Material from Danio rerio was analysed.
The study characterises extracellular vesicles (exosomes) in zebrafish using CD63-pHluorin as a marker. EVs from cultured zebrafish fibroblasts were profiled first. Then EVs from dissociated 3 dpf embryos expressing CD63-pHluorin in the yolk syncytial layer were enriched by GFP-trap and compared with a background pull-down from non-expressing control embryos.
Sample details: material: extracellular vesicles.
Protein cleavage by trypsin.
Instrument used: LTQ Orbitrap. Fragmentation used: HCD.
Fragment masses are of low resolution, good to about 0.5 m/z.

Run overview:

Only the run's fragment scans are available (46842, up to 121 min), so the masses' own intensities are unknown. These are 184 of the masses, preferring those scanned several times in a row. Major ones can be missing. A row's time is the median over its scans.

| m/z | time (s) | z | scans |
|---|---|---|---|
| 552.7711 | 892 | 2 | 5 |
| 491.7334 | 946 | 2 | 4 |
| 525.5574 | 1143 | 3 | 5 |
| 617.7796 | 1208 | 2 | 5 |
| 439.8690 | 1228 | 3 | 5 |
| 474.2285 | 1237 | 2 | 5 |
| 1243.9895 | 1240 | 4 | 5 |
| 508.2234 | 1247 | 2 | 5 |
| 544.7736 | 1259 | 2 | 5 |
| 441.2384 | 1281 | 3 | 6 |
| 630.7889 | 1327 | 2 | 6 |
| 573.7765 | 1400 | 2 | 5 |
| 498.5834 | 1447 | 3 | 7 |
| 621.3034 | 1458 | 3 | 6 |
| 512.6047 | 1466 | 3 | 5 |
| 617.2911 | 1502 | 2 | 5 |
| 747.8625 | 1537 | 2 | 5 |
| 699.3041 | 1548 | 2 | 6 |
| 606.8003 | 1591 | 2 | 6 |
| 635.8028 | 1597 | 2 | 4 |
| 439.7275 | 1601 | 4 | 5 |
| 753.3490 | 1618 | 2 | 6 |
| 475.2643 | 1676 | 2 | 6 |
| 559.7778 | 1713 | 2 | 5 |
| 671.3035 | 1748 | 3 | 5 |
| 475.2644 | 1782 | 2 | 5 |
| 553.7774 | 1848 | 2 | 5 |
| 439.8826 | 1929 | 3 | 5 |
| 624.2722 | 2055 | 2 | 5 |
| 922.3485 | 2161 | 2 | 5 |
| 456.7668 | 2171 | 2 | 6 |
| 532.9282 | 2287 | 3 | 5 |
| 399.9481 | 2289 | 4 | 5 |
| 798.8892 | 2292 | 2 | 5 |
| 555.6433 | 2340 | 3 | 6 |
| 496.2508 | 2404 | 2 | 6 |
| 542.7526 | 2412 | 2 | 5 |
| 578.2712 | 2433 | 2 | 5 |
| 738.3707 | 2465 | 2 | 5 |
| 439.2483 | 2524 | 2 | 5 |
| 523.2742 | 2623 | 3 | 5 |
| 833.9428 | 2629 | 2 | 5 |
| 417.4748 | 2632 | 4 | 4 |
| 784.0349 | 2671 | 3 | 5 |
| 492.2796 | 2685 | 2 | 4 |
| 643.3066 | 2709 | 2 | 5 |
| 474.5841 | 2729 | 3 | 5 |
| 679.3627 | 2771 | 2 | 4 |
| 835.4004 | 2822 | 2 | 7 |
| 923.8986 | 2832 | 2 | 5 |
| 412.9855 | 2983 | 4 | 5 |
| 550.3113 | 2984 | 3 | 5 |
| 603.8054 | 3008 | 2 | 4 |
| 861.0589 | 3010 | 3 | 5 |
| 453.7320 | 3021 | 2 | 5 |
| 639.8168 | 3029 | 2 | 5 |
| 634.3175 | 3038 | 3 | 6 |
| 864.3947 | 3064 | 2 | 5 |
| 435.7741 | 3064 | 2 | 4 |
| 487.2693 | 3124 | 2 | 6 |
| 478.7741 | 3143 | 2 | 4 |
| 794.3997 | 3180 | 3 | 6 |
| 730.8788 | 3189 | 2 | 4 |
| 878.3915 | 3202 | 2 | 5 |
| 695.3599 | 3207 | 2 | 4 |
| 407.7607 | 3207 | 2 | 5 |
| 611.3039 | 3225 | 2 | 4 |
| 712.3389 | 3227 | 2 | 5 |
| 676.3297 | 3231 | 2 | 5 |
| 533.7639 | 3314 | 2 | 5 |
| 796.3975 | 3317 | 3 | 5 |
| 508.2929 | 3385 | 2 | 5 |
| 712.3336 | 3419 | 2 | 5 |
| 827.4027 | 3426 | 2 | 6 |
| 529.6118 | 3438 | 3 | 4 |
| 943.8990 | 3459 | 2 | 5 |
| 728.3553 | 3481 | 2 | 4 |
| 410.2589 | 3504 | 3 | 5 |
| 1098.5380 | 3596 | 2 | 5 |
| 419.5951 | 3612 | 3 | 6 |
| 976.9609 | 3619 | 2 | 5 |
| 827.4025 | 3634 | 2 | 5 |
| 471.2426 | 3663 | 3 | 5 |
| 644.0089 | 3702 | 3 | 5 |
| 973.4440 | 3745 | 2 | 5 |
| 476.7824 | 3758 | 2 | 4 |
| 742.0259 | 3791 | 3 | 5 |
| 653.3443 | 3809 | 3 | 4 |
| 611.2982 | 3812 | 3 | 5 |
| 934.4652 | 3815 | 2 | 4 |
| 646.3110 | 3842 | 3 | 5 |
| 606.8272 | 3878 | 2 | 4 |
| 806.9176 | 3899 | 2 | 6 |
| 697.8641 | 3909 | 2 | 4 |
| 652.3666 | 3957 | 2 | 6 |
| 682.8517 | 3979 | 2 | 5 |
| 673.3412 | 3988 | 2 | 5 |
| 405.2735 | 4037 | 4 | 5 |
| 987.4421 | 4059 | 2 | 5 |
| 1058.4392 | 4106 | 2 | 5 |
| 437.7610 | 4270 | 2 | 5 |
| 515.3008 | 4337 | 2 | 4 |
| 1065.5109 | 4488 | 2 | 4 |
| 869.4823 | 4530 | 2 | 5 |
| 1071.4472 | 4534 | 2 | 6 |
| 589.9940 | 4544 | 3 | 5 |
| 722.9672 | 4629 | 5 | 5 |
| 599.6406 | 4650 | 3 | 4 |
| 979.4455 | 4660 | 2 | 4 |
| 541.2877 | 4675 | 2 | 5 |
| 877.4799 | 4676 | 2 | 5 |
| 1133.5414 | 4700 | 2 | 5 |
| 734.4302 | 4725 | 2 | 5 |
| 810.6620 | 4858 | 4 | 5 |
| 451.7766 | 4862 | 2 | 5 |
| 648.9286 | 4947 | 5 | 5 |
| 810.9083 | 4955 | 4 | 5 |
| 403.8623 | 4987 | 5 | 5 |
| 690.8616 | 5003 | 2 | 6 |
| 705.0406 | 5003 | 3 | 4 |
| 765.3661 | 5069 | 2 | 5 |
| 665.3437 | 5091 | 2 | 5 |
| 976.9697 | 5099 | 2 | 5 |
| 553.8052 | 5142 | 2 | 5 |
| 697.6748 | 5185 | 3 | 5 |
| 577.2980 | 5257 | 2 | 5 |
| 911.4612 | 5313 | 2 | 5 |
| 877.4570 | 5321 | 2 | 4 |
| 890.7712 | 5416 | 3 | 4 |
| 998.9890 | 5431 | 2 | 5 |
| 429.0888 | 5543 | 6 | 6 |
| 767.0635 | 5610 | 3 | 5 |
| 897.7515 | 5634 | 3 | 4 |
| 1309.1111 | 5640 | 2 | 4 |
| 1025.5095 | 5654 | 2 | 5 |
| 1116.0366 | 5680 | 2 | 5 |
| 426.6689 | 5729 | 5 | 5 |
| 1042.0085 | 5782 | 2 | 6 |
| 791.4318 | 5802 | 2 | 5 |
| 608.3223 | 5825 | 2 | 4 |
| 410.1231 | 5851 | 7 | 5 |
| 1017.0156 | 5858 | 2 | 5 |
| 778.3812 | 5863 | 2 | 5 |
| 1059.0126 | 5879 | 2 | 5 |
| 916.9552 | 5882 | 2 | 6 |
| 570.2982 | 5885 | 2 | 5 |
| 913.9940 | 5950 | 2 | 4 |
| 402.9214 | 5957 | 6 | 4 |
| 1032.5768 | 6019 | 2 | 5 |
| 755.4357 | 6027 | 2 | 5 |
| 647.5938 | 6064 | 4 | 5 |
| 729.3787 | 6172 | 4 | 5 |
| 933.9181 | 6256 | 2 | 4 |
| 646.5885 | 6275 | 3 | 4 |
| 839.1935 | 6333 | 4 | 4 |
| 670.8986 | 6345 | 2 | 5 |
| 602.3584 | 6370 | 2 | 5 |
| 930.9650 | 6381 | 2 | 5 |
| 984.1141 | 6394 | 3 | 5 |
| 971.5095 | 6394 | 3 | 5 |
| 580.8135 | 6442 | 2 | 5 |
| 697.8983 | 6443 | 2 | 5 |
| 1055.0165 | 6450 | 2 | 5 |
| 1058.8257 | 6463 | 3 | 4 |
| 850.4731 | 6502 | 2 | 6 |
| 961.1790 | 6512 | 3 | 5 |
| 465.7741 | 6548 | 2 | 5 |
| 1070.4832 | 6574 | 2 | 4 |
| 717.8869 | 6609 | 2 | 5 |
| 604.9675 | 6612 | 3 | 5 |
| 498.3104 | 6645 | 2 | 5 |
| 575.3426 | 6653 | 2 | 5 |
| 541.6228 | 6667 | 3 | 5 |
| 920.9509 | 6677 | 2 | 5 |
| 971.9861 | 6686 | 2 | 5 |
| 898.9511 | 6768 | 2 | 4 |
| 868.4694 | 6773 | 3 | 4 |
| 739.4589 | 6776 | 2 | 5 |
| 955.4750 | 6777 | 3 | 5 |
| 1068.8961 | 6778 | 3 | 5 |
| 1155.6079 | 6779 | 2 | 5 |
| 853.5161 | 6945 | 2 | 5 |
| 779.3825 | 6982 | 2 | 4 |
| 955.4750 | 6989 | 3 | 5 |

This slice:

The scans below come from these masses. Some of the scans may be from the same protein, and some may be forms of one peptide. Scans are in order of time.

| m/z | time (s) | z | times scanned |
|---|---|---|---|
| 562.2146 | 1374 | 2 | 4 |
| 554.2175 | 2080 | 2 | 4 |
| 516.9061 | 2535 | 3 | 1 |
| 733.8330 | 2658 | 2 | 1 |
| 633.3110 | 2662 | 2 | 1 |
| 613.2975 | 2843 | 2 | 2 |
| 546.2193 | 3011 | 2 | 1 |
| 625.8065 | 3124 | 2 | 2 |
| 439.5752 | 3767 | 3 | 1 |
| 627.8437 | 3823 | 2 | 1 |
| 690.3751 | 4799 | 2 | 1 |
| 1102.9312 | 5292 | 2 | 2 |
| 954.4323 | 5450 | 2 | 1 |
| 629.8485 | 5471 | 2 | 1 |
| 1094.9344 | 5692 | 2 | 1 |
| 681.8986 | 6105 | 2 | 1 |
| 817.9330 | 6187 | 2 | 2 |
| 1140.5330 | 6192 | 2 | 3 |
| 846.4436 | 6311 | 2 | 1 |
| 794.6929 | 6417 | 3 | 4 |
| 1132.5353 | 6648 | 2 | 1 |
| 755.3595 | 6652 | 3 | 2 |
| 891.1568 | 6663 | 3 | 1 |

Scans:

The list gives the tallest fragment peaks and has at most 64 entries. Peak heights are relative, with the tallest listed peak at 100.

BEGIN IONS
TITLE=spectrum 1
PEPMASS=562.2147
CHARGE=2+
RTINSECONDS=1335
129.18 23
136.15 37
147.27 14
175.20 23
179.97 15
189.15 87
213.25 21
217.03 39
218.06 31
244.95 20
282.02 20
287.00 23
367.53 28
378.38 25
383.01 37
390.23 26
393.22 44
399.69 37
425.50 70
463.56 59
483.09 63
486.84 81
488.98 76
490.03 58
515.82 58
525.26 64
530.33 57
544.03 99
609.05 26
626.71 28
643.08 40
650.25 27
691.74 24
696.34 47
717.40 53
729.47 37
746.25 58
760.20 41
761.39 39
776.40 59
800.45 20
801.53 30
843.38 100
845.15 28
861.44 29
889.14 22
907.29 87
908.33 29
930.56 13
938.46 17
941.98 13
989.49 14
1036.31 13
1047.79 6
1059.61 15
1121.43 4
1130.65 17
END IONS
Candidates, best first:
1. SEMGM(+15.99)M(+15.99)SYR (likely, 65%)
2. SEM(+15.99)GMM(+15.99)SYR (unlikely, 20%)
3. SEM(+15.99)GM(+15.99)MSYR (unlikely, 10%)
Fragment matches (first sequence): imm. Y (136.15), y1 (175.20), a2 (189.15), b2 (217.03), y4 2+ (287.00), y6 (776.40), y7 (907.29), y7 isotope (908.33), y8 (1036.31)

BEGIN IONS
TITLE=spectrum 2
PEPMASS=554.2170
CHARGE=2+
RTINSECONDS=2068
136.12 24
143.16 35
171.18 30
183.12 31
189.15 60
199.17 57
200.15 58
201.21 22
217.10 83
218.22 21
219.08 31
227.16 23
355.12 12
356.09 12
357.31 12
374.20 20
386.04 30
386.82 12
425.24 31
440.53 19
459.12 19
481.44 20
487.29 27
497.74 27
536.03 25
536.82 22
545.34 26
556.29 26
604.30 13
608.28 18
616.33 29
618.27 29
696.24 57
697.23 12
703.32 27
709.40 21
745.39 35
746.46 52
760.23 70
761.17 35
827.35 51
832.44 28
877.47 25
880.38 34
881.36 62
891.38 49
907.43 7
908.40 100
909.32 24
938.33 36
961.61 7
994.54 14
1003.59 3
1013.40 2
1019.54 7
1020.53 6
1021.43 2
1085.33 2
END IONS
Candidates, best first:
1. SEMGM(+15.99)MSYR (probable, 85%)
2. SEMGMM(+15.99)SYR (unlikely, 15%)
Fragment matches (first sequence): imm. Y (136.12), a2 (189.15), b2-H2O (199.17), b2 (217.10), y3 (425.24), parent-H2O 2+ (545.34), y4 (556.29), y5 (703.32), y6 (760.23), y6 isotope (761.17), y7 (891.38), y8-NH3 (1003.59)

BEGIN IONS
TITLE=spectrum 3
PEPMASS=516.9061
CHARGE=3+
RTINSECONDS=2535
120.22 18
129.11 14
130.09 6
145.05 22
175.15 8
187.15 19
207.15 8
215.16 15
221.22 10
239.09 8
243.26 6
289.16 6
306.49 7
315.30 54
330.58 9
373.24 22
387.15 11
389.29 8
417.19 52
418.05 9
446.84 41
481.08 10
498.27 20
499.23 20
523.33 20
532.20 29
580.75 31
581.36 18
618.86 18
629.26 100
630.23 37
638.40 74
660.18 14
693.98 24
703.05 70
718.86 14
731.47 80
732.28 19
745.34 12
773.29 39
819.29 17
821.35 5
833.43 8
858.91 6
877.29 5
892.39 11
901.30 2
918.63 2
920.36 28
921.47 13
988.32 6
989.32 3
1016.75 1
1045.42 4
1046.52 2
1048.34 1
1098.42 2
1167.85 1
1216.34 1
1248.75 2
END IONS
Candidates, best first:
1. SGEDDRLFPDQNR (confident, 99%)
Fragment matches: imm. F (120.22), b2 (145.05), y1 (175.15), y2 (289.16), y5 2+ (315.30), b6 2+ (330.58), b7 2+ (387.15), y3 (417.19), y3 isotope (418.05), y8 2+ (523.33), y4 (532.20), y9 2+ (580.75), y5 (629.26), y5 isotope (630.23), y10 2+ (638.40), b6 (660.18), y11-H2O 2+ (693.98), y11 2+ (703.05), y12 2+ (731.47), b7 (773.29), b8 (920.36), b8 isotope (921.47), y8 (1045.42), y8 isotope (1046.52)

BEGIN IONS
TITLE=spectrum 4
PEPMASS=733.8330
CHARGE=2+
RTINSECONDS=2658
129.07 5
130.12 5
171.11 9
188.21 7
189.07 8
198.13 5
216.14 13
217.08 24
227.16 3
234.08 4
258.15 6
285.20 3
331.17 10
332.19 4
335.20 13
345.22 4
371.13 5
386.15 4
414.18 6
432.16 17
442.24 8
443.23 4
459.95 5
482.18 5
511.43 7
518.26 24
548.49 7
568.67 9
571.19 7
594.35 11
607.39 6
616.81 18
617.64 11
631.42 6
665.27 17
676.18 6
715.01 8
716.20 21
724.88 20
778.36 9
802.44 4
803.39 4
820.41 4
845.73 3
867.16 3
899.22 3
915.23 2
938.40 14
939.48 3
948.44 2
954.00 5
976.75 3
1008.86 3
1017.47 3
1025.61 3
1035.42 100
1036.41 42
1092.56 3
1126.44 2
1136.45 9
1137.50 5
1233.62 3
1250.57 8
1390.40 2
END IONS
Candidates, best first:
1. SENTPC(+57.02)IAC(+57.02)VTSK (confident, 99%)
Fragment matches: y1-H2O (129.07), y1-NH3 (130.12), a2 (189.07), y2-H2O (216.14), b2 (217.08), y2 (234.08), b3 (331.17), y3 (335.20), b4-H2O (414.18), b4 (432.16), y9 2+ (518.26), y10 2+ (568.67), y5 (594.35), y11-H2O 2+ (616.81), y6 (665.27), parent-H2O 2+ (724.88), y7 (778.36), b7 (802.44), y8 (938.40), y8 isotope (939.48), y9-H2O (1017.47), y9 (1035.42), y9 isotope (1036.41), y10 (1136.45), y10 isotope (1137.50), y11 (1250.57)

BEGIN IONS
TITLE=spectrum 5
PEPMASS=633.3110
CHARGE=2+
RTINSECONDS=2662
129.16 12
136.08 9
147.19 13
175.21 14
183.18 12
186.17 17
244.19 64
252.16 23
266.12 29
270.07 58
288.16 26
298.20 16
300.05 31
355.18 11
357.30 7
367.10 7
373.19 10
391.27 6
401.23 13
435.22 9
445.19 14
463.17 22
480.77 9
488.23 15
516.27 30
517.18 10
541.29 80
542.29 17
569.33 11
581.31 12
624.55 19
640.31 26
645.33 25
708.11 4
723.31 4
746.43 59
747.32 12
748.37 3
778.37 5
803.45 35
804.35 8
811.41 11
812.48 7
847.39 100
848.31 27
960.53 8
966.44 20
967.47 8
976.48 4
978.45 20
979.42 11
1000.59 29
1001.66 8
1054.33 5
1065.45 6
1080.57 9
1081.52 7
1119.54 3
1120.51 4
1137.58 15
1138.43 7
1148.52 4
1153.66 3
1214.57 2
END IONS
Candidates, best first:
1. (+57.02)-AGNYYVPAEPK (probable, 85%)
Fragment matches: b1 or y1-H2O (129.16), imm. Y (136.08), y1 (147.19), b2 (186.17), y2 (244.19), b3 (300.05), y3-H2O (355.18), y3 (373.19), a4 (435.22), b4-H2O (445.19), b4 (463.17), y5 (541.29), y5 isotope (542.29), y10 2+ (569.33), parent-H2O 2+ (624.55), y6 (640.31), y7 (803.45), y8 (966.44), y8 isotope (967.47), y9 (1080.57), y9 isotope (1081.52), y10-NH3 (1120.51), y10 (1137.58), y10 isotope (1138.43)

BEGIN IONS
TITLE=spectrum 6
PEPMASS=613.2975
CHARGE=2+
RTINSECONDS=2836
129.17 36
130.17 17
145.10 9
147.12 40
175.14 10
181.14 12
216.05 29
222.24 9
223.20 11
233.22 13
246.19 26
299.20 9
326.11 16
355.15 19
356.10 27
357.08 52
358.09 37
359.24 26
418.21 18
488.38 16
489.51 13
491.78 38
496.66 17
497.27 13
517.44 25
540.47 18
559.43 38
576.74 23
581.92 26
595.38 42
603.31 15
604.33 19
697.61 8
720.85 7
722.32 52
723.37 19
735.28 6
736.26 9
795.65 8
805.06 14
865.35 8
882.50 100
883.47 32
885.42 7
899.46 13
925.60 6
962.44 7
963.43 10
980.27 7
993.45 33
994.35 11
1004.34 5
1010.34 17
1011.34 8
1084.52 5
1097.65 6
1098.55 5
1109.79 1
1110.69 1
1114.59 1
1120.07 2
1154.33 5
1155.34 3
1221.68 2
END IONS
Candidates, best first:
1. AGSQC(+57.02)YAELVK (confident, 99%)
Fragment matches: b2 (129.17), y1 (147.12), b3 (216.05), y2 (246.19), b4-H2O (326.11), y4 (488.38), y5 (559.43), parent-H2O 2+ (604.33), y6 (722.32), y6 isotope (723.37), y7-NH3 (865.35), y7 (882.50), y7 isotope (883.47), b9-H2O (962.44), b9-NH3 (963.43), b9 (980.27), y8 (1010.34), y8 isotope (1011.34), y9 (1097.65), y9 isotope (1098.55), y10 (1154.33), y10 isotope (1155.34)

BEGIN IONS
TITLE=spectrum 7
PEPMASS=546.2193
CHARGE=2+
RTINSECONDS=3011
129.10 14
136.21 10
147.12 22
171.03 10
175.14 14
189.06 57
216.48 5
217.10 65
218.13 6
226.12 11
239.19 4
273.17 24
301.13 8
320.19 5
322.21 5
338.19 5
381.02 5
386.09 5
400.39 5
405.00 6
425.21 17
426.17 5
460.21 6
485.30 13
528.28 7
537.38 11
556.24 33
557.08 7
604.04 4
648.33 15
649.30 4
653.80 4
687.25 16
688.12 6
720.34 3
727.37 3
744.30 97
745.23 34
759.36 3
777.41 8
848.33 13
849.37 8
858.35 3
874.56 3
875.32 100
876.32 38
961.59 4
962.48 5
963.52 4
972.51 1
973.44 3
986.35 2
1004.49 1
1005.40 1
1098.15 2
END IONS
Compared with scan 2, the neutral mass is about 16.00 Da lighter. Recurring here: that scan's b2, y3 and y4. Moved by the same mass: scan 2's y5 to 687.25, y6 to 744.30, y7 to 875.32.
Candidates, best first:
1. SEMGMMSYR (confident, 99%)
Fragment matches: imm. Y (136.21), y1 (175.14), a2 (189.06), b2 (217.10), y2 (338.19), b4 (405.00), y3 (425.21), y3 isotope (426.17), parent-H2O 2+ (537.38), y4 (556.24), y4 isotope (557.08), y5 (687.25), y5 isotope (688.12), y6-NH3 (727.37), y6 (744.30), y6 isotope (745.23), y7-NH3 (858.35), y7 (875.32), y7 isotope (876.32), y8-H2O (986.35), y8 (1004.49)

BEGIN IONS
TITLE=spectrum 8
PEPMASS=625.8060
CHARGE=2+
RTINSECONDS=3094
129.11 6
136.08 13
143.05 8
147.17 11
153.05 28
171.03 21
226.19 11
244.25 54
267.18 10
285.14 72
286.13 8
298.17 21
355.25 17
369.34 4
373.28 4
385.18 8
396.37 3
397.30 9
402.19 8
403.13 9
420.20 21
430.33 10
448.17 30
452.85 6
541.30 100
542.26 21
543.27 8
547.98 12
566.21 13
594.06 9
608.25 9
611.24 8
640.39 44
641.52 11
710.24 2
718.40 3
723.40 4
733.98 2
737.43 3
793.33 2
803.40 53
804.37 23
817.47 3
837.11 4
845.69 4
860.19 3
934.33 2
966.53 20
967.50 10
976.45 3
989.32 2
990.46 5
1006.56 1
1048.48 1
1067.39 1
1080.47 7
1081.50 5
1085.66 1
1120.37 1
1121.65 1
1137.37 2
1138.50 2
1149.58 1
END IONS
Compared with scan 5, the neutral mass is about 15.01 Da lighter. Shared peaks include that scan's y1, y2, y3, y5, y6, y7, y8 and y9. Shifted by that mass: scan 5's b2 to 171.03, b3 to 285.14, b4 to 448.17.
Candidates, best first:
1. (+42.01)-AGNYYVPAEPK (likely, 70%)
Fragment matches: y1-H2O (129.11), imm. Y (136.08), a2 (143.05), y1 (147.17), b2-H2O (153.05), b2 (171.03), y2-H2O (226.19), y2 (244.25), b3-H2O (267.18), b3 (285.14), y3-H2O (355.25), y3 (373.28), y7 2+ (402.19), a4 (420.20), b4-H2O (430.33), b4 (448.17), y5 (541.30), y5 isotope (542.26), b5 (611.24), y6 (640.39), y6 isotope (641.52), b6 (710.24), y7 (803.40), y7 isotope (804.37), y8 (966.53), y8 isotope (967.50), b9-NH3 (990.46), y9 (1080.47), y9 isotope (1081.50)

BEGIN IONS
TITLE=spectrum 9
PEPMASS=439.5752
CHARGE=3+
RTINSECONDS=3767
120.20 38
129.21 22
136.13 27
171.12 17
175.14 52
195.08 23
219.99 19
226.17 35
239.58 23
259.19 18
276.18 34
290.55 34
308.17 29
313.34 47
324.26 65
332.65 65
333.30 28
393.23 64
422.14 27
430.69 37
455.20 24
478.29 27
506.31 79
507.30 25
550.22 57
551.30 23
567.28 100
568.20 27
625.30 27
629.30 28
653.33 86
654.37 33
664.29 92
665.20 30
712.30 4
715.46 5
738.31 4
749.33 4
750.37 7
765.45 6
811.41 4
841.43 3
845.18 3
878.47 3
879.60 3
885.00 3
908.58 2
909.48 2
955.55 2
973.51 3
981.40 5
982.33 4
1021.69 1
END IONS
Candidates, best first:
1. VVHGLFPQYTR (confident, 99%)
Fragment matches: imm. F (120.20), imm. Y (136.13), a2 (171.12), y1 (175.14), y3 2+ (219.99), y2-NH3 (259.19), y2 (276.18), a3 (308.17), y5 2+ (332.65), b4 (393.23), y3-NH3 (422.14), a5 (478.29), b5 (506.31), b5 isotope (507.30), y4-NH3 (550.22), y4-NH3 isotope (551.30), y4 (567.28), y4 isotope (568.20), b6 (653.33), b6 isotope (654.37), y5 (664.29), y5 isotope (665.20), b7 (750.37), y6 (811.41), b8 (878.47), y8 (981.40), y8 isotope (982.33)

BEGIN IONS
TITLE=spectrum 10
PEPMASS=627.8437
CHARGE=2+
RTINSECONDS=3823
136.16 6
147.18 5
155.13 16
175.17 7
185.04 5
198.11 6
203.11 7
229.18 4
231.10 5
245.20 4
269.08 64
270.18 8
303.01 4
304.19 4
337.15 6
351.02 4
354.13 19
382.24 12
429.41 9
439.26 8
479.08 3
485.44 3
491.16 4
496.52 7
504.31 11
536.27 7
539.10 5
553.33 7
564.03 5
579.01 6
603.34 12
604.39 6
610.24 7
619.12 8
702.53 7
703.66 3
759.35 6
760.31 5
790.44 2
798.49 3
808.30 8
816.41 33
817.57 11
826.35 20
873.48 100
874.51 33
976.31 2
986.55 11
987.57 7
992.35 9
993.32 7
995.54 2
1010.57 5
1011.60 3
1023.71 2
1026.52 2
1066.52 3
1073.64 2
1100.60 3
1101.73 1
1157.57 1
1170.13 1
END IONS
Candidates, best first:
1. (+26.02)-AGNLGGGVVSIER (probable, 90%)
Fragment matches: b2 (155.13), y1 (175.17), b3 (269.08), y2 (304.19), a4 (354.13), b4 (382.24), b5 (439.26), y4 (504.31), b7-NH3 (536.27), b7 (553.33), y5 (603.34), y5 isotope (604.39), parent-H2O 2+ (619.12), y6 (702.53), y6 isotope (703.66), y8-H2O (798.49), y8 (816.41), y8 isotope (817.57), y9 (873.48), y9 isotope (874.51), y10 (986.55), y10 isotope (987.57), y11 (1100.60), y11 isotope (1101.73)

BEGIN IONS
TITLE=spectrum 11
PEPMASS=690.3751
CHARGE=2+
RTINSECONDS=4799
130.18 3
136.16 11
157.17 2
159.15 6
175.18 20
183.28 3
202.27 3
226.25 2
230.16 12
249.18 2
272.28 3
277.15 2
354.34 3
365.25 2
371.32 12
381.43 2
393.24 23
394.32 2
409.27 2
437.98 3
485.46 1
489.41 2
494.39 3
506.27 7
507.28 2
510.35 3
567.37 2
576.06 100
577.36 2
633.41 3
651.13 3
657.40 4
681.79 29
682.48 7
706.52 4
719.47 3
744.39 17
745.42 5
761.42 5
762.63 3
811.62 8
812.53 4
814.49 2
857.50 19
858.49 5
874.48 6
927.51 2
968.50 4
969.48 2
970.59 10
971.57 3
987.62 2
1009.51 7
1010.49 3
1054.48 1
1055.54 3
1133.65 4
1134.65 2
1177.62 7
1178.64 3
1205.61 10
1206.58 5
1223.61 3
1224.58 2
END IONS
Candidates, best first:
1. NDYLLSFRPVR (confident, 99%)
Fragment matches: imm. Y (136.16), y1-H2O (157.17), y1 (175.18), b2 (230.16), y3-NH3 (354.34), a3 (365.25), y3 (371.32), y6 2+ (381.43), b3 (393.24), b3 isotope (394.32), y7 2+ (437.98), y8 2+ (494.39), b4 (506.27), b4 isotope (507.28), y4-NH3 (510.35), y9 2+ (576.06), y10 2+ (633.41), y5-NH3 (657.40), b6 (706.52), y6-NH3 (744.39), y6-NH3 isotope (745.42), y6 (761.42), y7-NH3 (857.50), y7-NH3 isotope (858.49), y7 (874.48), y8-NH3 (970.59), y8-NH3 isotope (971.57), y8 (987.62), b8 (1009.51), b8 isotope (1010.49), y9-NH3 (1133.65), y9-NH3 isotope (1134.65), a10 (1177.62), b10 (1205.61), b10 isotope (1206.58)

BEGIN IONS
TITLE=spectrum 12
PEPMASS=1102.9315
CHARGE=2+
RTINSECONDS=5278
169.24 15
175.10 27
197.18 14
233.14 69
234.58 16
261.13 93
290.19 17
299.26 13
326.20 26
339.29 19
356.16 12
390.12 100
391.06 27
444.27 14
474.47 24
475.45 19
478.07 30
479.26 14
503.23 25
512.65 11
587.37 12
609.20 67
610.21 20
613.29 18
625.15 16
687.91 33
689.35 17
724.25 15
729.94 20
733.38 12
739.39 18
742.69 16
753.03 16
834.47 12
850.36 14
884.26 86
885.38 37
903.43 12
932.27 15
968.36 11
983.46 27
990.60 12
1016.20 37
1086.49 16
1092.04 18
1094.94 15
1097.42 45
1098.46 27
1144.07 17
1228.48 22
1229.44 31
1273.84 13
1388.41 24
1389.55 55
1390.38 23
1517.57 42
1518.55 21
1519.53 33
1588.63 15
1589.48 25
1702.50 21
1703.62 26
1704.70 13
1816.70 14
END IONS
Candidates, best first:
1. M(+15.99)IEINAEC(+57.02)MNVC(+57.02)DMGMDR (confident, 99%)
Fragment matches: y1 (175.10), a2 (233.14), b2 (261.13), y2 (290.19), b3 (390.12), b3 isotope (391.06), y4 (478.07), b4 (503.23), y5 (609.20), y5 isotope (610.21), y6 (724.25), y7 (884.26), y7 isotope (885.38), y8 (983.46), y9 (1097.42), y9 isotope (1098.46), y10 (1228.48), y11 (1388.41), y12 (1517.57), y12 isotope (1518.55), y13 (1588.63), y14 (1702.50), y14 isotope (1703.62)

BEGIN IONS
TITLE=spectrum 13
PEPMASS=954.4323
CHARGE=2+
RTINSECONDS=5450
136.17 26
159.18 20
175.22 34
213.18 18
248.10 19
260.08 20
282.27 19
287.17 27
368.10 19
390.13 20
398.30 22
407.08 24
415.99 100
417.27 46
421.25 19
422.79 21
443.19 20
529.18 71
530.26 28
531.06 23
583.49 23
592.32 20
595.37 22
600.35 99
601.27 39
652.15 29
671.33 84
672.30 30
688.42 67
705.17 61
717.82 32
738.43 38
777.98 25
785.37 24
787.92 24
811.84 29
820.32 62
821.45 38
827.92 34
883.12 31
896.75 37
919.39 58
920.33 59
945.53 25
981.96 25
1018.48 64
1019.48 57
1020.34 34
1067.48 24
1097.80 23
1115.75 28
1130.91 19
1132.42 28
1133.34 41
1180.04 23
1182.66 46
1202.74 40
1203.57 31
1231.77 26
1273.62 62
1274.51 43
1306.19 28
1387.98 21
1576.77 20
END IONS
Candidates, best first: no peptide assigned

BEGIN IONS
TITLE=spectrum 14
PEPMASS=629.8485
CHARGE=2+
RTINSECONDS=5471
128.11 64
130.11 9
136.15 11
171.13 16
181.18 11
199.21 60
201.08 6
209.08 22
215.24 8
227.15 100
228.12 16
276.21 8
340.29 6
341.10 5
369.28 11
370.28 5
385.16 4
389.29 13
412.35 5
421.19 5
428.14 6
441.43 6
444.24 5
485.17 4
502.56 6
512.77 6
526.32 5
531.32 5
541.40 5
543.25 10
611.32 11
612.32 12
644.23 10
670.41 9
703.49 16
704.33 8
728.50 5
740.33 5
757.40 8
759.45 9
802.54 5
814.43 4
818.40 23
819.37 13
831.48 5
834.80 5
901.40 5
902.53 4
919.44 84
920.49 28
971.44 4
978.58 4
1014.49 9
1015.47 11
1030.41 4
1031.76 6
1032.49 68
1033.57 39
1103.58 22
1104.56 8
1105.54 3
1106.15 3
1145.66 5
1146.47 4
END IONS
Candidates, best first:
1. (+42.01)-IALTDNSLIEK (likely, 75%)
Fragment matches: a1 (128.11), y1-NH3 (130.11), a2 (199.21), b2-H2O (209.08), b2 (227.15), y2 (276.21), b3 (340.29), y3 (389.29), y10-H2O 2+ (543.25), b6 (670.41), y6 (703.49), y6 isotope (704.33), b7-NH3 (740.33), b7 (757.40), y7 (818.40), y7 isotope (819.37), y8-H2O (901.40), y8 (919.44), y8 isotope (920.49), y9-H2O (1014.49), y9-NH3 (1015.47), y9 (1032.49), y9 isotope (1033.57), y10 (1103.58), y10 isotope (1104.56)

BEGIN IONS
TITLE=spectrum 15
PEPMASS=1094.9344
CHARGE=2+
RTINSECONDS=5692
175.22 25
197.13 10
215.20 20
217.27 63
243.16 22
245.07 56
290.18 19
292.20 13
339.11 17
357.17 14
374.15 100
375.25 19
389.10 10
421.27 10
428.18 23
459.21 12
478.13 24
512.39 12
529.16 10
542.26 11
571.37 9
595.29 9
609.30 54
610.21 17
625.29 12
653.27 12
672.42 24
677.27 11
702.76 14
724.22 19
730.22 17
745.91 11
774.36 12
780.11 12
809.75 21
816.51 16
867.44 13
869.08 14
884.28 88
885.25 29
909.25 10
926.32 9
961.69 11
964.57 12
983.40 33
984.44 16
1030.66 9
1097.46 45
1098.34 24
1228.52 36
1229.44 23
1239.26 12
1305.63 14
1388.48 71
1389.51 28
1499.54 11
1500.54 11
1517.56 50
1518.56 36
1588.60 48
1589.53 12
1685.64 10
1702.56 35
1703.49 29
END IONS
Relative to scan 12, this peptide measures about 15.99 Da lighter. The peaks in common include that scan's y7, y8, y9, y10, y11, y12, y13 and y14. Moved by the same mass: that scan's b2 to 245.07, b3 to 374.15.
Candidates, best first:
1. MIEINAEC(+57.02)MNVC(+57.02)DMGMDR (confident, 99%)
Fragment matches: y1 (175.22), a2 (217.27), b2 (245.07), y2 (290.18), b3-NH3 (357.17), b3 (374.15), b3 isotope (375.25), y3 (421.27), a4 (459.21), y4 (478.13), y5 (609.30), y5 isotope (610.21), b6 (672.42), y6 (724.22), y7 (884.28), y7 isotope (885.25), y8 (983.40), y8 isotope (984.44), y9 (1097.46), y9 isotope (1098.34), y10 (1228.52), y10 isotope (1229.44), b11 (1305.63), y11 (1388.48), y11 isotope (1389.51), y12-H2O (1499.54), y12-NH3 (1500.54), y12 (1517.56), y12 isotope (1518.56), y13 (1588.60), y13 isotope (1589.53), y14-NH3 (1685.64), y14 (1702.56), y14 isotope (1703.49)

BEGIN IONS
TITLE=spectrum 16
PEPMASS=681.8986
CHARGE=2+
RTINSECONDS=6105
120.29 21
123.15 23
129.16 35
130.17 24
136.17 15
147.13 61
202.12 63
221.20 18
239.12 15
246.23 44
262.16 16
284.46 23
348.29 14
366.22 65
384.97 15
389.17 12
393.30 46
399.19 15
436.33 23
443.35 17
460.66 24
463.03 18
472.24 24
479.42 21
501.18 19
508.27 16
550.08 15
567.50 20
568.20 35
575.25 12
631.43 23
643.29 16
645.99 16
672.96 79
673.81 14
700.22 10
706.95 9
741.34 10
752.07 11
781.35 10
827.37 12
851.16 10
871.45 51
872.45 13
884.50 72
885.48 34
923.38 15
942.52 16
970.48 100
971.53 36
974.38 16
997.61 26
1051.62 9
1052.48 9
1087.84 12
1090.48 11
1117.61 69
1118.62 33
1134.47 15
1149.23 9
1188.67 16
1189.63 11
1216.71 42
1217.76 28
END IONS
Candidates, best first: not identified

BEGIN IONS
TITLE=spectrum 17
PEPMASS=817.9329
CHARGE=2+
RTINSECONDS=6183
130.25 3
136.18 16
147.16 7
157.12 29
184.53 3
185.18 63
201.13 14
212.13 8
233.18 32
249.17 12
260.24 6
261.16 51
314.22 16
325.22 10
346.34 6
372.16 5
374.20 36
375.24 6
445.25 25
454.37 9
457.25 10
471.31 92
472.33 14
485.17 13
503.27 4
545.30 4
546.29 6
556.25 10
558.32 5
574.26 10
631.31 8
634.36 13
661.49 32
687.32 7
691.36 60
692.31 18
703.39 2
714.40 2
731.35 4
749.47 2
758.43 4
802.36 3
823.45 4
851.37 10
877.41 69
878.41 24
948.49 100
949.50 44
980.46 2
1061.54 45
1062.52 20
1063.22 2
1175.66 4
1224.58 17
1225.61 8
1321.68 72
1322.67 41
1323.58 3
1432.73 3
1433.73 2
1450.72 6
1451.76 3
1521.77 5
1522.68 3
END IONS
Candidates, best first:
1. IAEPYIAWGYPNLK (confident, 99%)
Fragment matches: imm. Y (136.18), y1 (147.16), a2 (157.12), b2 (185.18), y2 (260.24), b3 (314.22), y3 (374.20), y3 isotope (375.24), y4 (471.31), y4 isotope (472.33), a5 (546.29), b5-H2O (556.25), b5 (574.26), y5 (634.36), y11 2+ (661.49), b6 (687.32), y6 (691.36), y6 isotope (692.31), b7 (758.43), y7 (877.41), y7 isotope (878.41), y8 (948.49), y8 isotope (949.50), y9 (1061.54), y9 isotope (1062.52), y10 (1224.58), y10 isotope (1225.61), y11 (1321.68), y11 isotope (1322.67), y12-H2O (1432.73), y12 (1450.72), y12 isotope (1451.76), y13 (1521.77), y13 isotope (1522.68)

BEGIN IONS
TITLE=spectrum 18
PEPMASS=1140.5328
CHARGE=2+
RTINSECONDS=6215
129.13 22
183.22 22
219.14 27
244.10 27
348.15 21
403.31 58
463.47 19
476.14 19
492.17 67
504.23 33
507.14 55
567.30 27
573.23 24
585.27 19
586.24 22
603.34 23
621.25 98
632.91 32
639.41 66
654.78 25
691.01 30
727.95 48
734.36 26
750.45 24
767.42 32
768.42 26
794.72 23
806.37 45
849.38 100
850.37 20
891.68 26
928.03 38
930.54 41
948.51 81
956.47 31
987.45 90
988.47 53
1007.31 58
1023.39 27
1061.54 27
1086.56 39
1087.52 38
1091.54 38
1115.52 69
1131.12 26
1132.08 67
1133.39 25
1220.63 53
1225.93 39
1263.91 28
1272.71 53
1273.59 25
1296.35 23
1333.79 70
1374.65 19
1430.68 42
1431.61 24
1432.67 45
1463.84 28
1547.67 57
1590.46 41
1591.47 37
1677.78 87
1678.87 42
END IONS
Candidates, best first:
1. VGSIM(+15.99)VSC(+57.02)GTWVGYQFPGYR (confident, 99%)
Fragment matches: a2 (129.13), b3 (244.10), a5 (476.14), y4 (492.17), b5 (504.23), b6-H2O (585.27), b6 (603.34), y5-H2O (621.25), y5 (639.41), y6-NH3 (750.45), y6 (767.42), y7 (930.54), y8 (987.45), y8 isotope (988.47), y9 (1086.56), y10 (1272.71), y10 isotope (1273.59), y12 (1430.68), y12 isotope (1431.61), y13 (1590.46), y13 isotope (1591.47), y14 (1677.78), y14 isotope (1678.87)

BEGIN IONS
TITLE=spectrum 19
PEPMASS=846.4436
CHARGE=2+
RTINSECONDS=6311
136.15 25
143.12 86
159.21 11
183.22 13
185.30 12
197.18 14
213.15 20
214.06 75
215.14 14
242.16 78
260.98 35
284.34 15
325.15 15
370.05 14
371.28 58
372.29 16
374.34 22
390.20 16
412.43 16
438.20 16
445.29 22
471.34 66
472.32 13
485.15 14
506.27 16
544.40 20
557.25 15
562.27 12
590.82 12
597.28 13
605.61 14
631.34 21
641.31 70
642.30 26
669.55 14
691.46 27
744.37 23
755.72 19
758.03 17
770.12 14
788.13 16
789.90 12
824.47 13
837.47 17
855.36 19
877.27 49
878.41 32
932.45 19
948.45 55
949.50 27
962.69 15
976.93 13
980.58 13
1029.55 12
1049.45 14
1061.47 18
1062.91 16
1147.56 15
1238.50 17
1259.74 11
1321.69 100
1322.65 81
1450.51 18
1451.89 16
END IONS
Compared with scan 17, the neutral mass is about 57.02 Da heavier. The peaks in common include that scan's y3, y4, y6, y7, y8, y9, y11 and y12. Shifted by that mass: that scan's b2 to 242.16, b3 to 371.28, b5 to 631.34, b6 to 744.37.
Candidates, best first:
1. (+57.02)-IAEPYIAWGYPNLK (likely, 65%)
Fragment matches: imm. Y (136.15), a1 (143.12), imm. W (159.21), a2 (214.06), b2 (242.16), b3 (371.28), b3 isotope (372.29), y3 (374.34), y4 (471.34), y4 isotope (472.32), b5 (631.34), y6 (691.46), b6 (744.37), parent-H2O 2+ (837.47), y7 (877.27), y7 isotope (878.41), y8 (948.45), y8 isotope (949.50), y9 (1061.47), y11 (1321.69), y11 isotope (1322.65), y12 (1450.51)

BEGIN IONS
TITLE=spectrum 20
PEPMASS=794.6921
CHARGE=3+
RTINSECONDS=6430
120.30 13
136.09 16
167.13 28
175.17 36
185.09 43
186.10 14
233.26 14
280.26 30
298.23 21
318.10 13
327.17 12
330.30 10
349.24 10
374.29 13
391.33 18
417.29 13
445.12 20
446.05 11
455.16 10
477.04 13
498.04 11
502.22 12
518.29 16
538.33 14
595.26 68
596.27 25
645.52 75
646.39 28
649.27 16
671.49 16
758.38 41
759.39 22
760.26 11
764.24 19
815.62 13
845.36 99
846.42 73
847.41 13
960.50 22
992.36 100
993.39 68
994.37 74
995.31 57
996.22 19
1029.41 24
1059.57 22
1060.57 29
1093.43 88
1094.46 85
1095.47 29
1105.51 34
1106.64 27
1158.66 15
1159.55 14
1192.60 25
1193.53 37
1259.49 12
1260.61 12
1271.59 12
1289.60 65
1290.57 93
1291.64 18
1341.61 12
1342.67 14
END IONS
Candidates, best first:
1. KM(+15.99)EIMDDDVPSLFSYGFTDR (likely, 70%)
2. KMEIM(+15.99)DDDVPSLFSYGFTDR (unlikely, 25%)
Fragment matches (first sequence): imm. Y (136.09), y1 (175.17), y5 2+ (298.23), b4 (518.29), y4 (538.33), y5 (595.26), y5 isotope (596.27), y11 2+ (645.52), b5 (649.27), y6 (758.38), y6 isotope (759.39), b6 (764.24), y7 (845.36), y8 (992.36), y8 isotope (993.39), b8 (994.37), b8 isotope (995.31), b9 (1093.43), y9 (1105.51), y9 isotope (1106.64), y10 (1192.60), b11-H2O (1259.49), b11-H2O isotope (1260.61), y11-H2O (1271.59), y11 (1289.60)

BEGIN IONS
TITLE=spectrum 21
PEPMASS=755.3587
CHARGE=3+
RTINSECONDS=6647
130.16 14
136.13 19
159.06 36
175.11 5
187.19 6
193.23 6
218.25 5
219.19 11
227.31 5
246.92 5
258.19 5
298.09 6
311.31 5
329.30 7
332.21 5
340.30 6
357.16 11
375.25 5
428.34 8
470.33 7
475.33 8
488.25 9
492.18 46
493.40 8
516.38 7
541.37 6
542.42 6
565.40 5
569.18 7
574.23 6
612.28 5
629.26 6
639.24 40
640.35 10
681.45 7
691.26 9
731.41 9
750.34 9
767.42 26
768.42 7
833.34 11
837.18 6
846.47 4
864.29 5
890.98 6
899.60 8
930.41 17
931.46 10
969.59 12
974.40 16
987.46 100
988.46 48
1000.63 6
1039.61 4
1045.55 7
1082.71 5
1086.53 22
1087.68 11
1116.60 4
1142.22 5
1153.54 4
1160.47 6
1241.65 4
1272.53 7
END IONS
Against scan 18, the neutral mass is about 16.00 Da lighter. Shared peaks include that scan's y4, y6, y7, y8, y9 and y10. Shifted by that mass: that scan's b5 to 488.25.
Candidates, best first:
1. VGSIMVSC(+57.02)GTWVGYQFPGYR (confident, 99%)
Fragment matches: imm. Y (136.13), imm. W (159.06), y1 (175.11), b4 (357.16), b5 (488.25), y4 (492.18), y5 or b12 2+ (639.24), y6-NH3 (750.34), y6 (767.42), y6 isotope (768.42), y7 (930.41), y7 isotope (931.46), b10-H2O (974.40), y8 (987.46), y8 isotope (988.46), y9 (1086.53), y9 isotope (1087.68), b11-H2O (1160.47), y10 (1272.53)

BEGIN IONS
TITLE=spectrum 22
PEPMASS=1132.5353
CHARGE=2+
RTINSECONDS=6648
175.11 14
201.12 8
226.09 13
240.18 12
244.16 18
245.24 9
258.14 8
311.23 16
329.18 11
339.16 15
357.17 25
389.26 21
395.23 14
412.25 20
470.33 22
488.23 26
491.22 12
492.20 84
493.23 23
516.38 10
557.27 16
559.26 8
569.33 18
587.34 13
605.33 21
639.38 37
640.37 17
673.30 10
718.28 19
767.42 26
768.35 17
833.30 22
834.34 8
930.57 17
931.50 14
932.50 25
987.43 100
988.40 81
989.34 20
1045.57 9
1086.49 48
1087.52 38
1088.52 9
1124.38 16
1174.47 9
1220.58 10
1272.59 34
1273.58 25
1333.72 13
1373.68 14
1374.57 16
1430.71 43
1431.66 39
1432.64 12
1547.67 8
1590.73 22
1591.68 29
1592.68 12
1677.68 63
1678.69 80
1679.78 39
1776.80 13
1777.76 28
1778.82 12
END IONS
Same neutral mass as scan 21, in a different charge state and at about the same time. Recurring here: scan 21's b5, y1, y4, y6, y7, y8, y9 and y10.
Candidates, best first:
1. VGSIMVSC(+57.02)GTWVGYQFPGYR (confident, 99%)
Fragment matches: y1 (175.11), b3-H2O (226.09), b3 (244.16), a4 (329.18), b4-H2O (339.16), b4 (357.17), y3 (395.23), b5-H2O (470.33), b5 (488.23), y4 (492.20), y4 isotope (493.23), a6 (559.26), b6-H2O (569.33), b6 (587.34), y5 (639.38), y5 isotope (640.37), y6 (767.42), y6 isotope (768.35), b8 (834.34), y7 (930.57), y8 (987.43), y9 (1086.49), y9 isotope (1087.52), y10 (1272.59), y10 isotope (1273.58), y11 (1373.68), y12 (1430.71), y12 isotope (1431.66), y13 (1590.73), y14 (1677.68), y14 isotope (1678.69), y15 (1776.80)

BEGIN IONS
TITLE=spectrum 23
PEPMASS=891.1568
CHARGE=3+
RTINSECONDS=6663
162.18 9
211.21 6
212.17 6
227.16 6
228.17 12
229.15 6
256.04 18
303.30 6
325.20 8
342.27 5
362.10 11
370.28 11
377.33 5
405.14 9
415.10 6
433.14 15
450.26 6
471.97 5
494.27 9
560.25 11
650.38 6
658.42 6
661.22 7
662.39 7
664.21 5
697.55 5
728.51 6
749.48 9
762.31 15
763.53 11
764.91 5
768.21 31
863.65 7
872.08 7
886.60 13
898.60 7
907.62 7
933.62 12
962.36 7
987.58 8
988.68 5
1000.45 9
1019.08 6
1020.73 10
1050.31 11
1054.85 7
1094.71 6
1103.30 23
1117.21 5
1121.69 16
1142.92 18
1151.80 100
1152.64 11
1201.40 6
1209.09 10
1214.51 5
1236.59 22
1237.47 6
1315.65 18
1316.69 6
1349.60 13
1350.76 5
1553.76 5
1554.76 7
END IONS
Candidates, best first:
1. AALNPPALAVLSHTPSGATQTIAWVGK (probable, 90%)
Fragment matches: a3 (228.17), b3 (256.04), y3 (303.30), b4 (370.28), b5-NH3 (450.26), y5 (560.25), y13 2+ (658.42), y23 3+ (768.21), y19 2+ (962.36), b21 2+ (1000.45), y20 2+ (1019.08), y21 2+ (1054.85), y22 2+ (1103.30), y23-H2O 2+ or y23-NH3 2+ (1142.92), y23 2+ (1151.80), y24 2+ (1209.09), y13 (1315.65), y13 isotope (1316.69), y15 (1553.76)

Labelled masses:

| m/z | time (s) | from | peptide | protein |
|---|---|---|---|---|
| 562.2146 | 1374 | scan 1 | SEMGM(+15.99)M(+15.99)SYR (site uncertain) | crybb1l1 |
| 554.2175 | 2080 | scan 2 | SEMGM(+15.99)MSYR (site uncertain) | crybb1l1 |
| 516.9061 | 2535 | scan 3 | SGEDDRLFPDQNR | tmed3 |
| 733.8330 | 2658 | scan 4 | SENTPC(+57.02)IAC(+57.02)VTSK | plxnb2a.1 |
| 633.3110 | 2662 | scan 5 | (+57.02)-AGNYYVPAEPK | rpl7 |
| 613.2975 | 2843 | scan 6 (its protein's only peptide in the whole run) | AGSQC(+57.02)YAELVK | cax1 (rests on one peptide) |
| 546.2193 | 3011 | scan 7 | SEMGMMSYR | crybb1l1 |
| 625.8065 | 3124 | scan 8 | (+42.01)-AGNYYVPAEPK (uncertain) | rpl7, if the peptide is right |
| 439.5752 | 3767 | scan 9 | VVHGLFPQYTR | si:dkey-152b24.6 |
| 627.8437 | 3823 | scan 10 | (+26.02)-AGNLGGGVVSIER | rpl22 |
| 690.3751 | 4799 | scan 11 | NDYLLSFRPVR | crybb1l1 |
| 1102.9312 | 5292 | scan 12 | M(+15.99)IEINAEC(+57.02)MNVC(+57.02)DMGMDR | crybb1l1 |
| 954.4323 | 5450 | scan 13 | unknown | - |
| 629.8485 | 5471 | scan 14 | (+42.01)-IALTDNSLIEK (uncertain) | rpl7, if the peptide is right |
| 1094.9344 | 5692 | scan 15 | MIEINAEC(+57.02)MNVC(+57.02)DMGMDR | crybb1l1 |
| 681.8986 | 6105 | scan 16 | unknown | - |
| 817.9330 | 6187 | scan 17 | IAEPYIAWGYPNLK | rpl7 |
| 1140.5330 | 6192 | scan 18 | VGSIM(+15.99)VSC(+57.02)GTWVGYQFPGYR | crybb1l1 |
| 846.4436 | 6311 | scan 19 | (+57.02)-IAEPYIAWGYPNLK (uncertain) | rpl7, if the peptide is right |
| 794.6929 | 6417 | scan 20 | KM(+15.99)EIMDDDVPSLFSYGFTDR (site uncertain) | crybb1l1 |
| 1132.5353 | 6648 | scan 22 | VGSIMVSC(+57.02)GTWVGYQFPGYR | crybb1l1 |
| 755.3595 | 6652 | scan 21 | VGSIMVSC(+57.02)GTWVGYQFPGYR | crybb1l1 |
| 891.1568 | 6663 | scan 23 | AALNPPALAVLSHTPSGATQTIAWVGK | npepl1 |

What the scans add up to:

- Scans 1, 2, 7, 11, 12, 15, 18, 20, 21 and 22: 5 peptides of Beta-crystallin B1 (crybb1l1, E7F8M1). These scans cover residues 23-31, 44-61, 104-114 and 134-173 of its 219 residues.
- Scans 5 and 17: 2 peptides of Large ribosomal subunit protein uL30 (rpl7, Q6Q417). These scans cover residues 76-86 and 133-146 of its 246 residues. Scans 8, 14 and 19 may belong here too.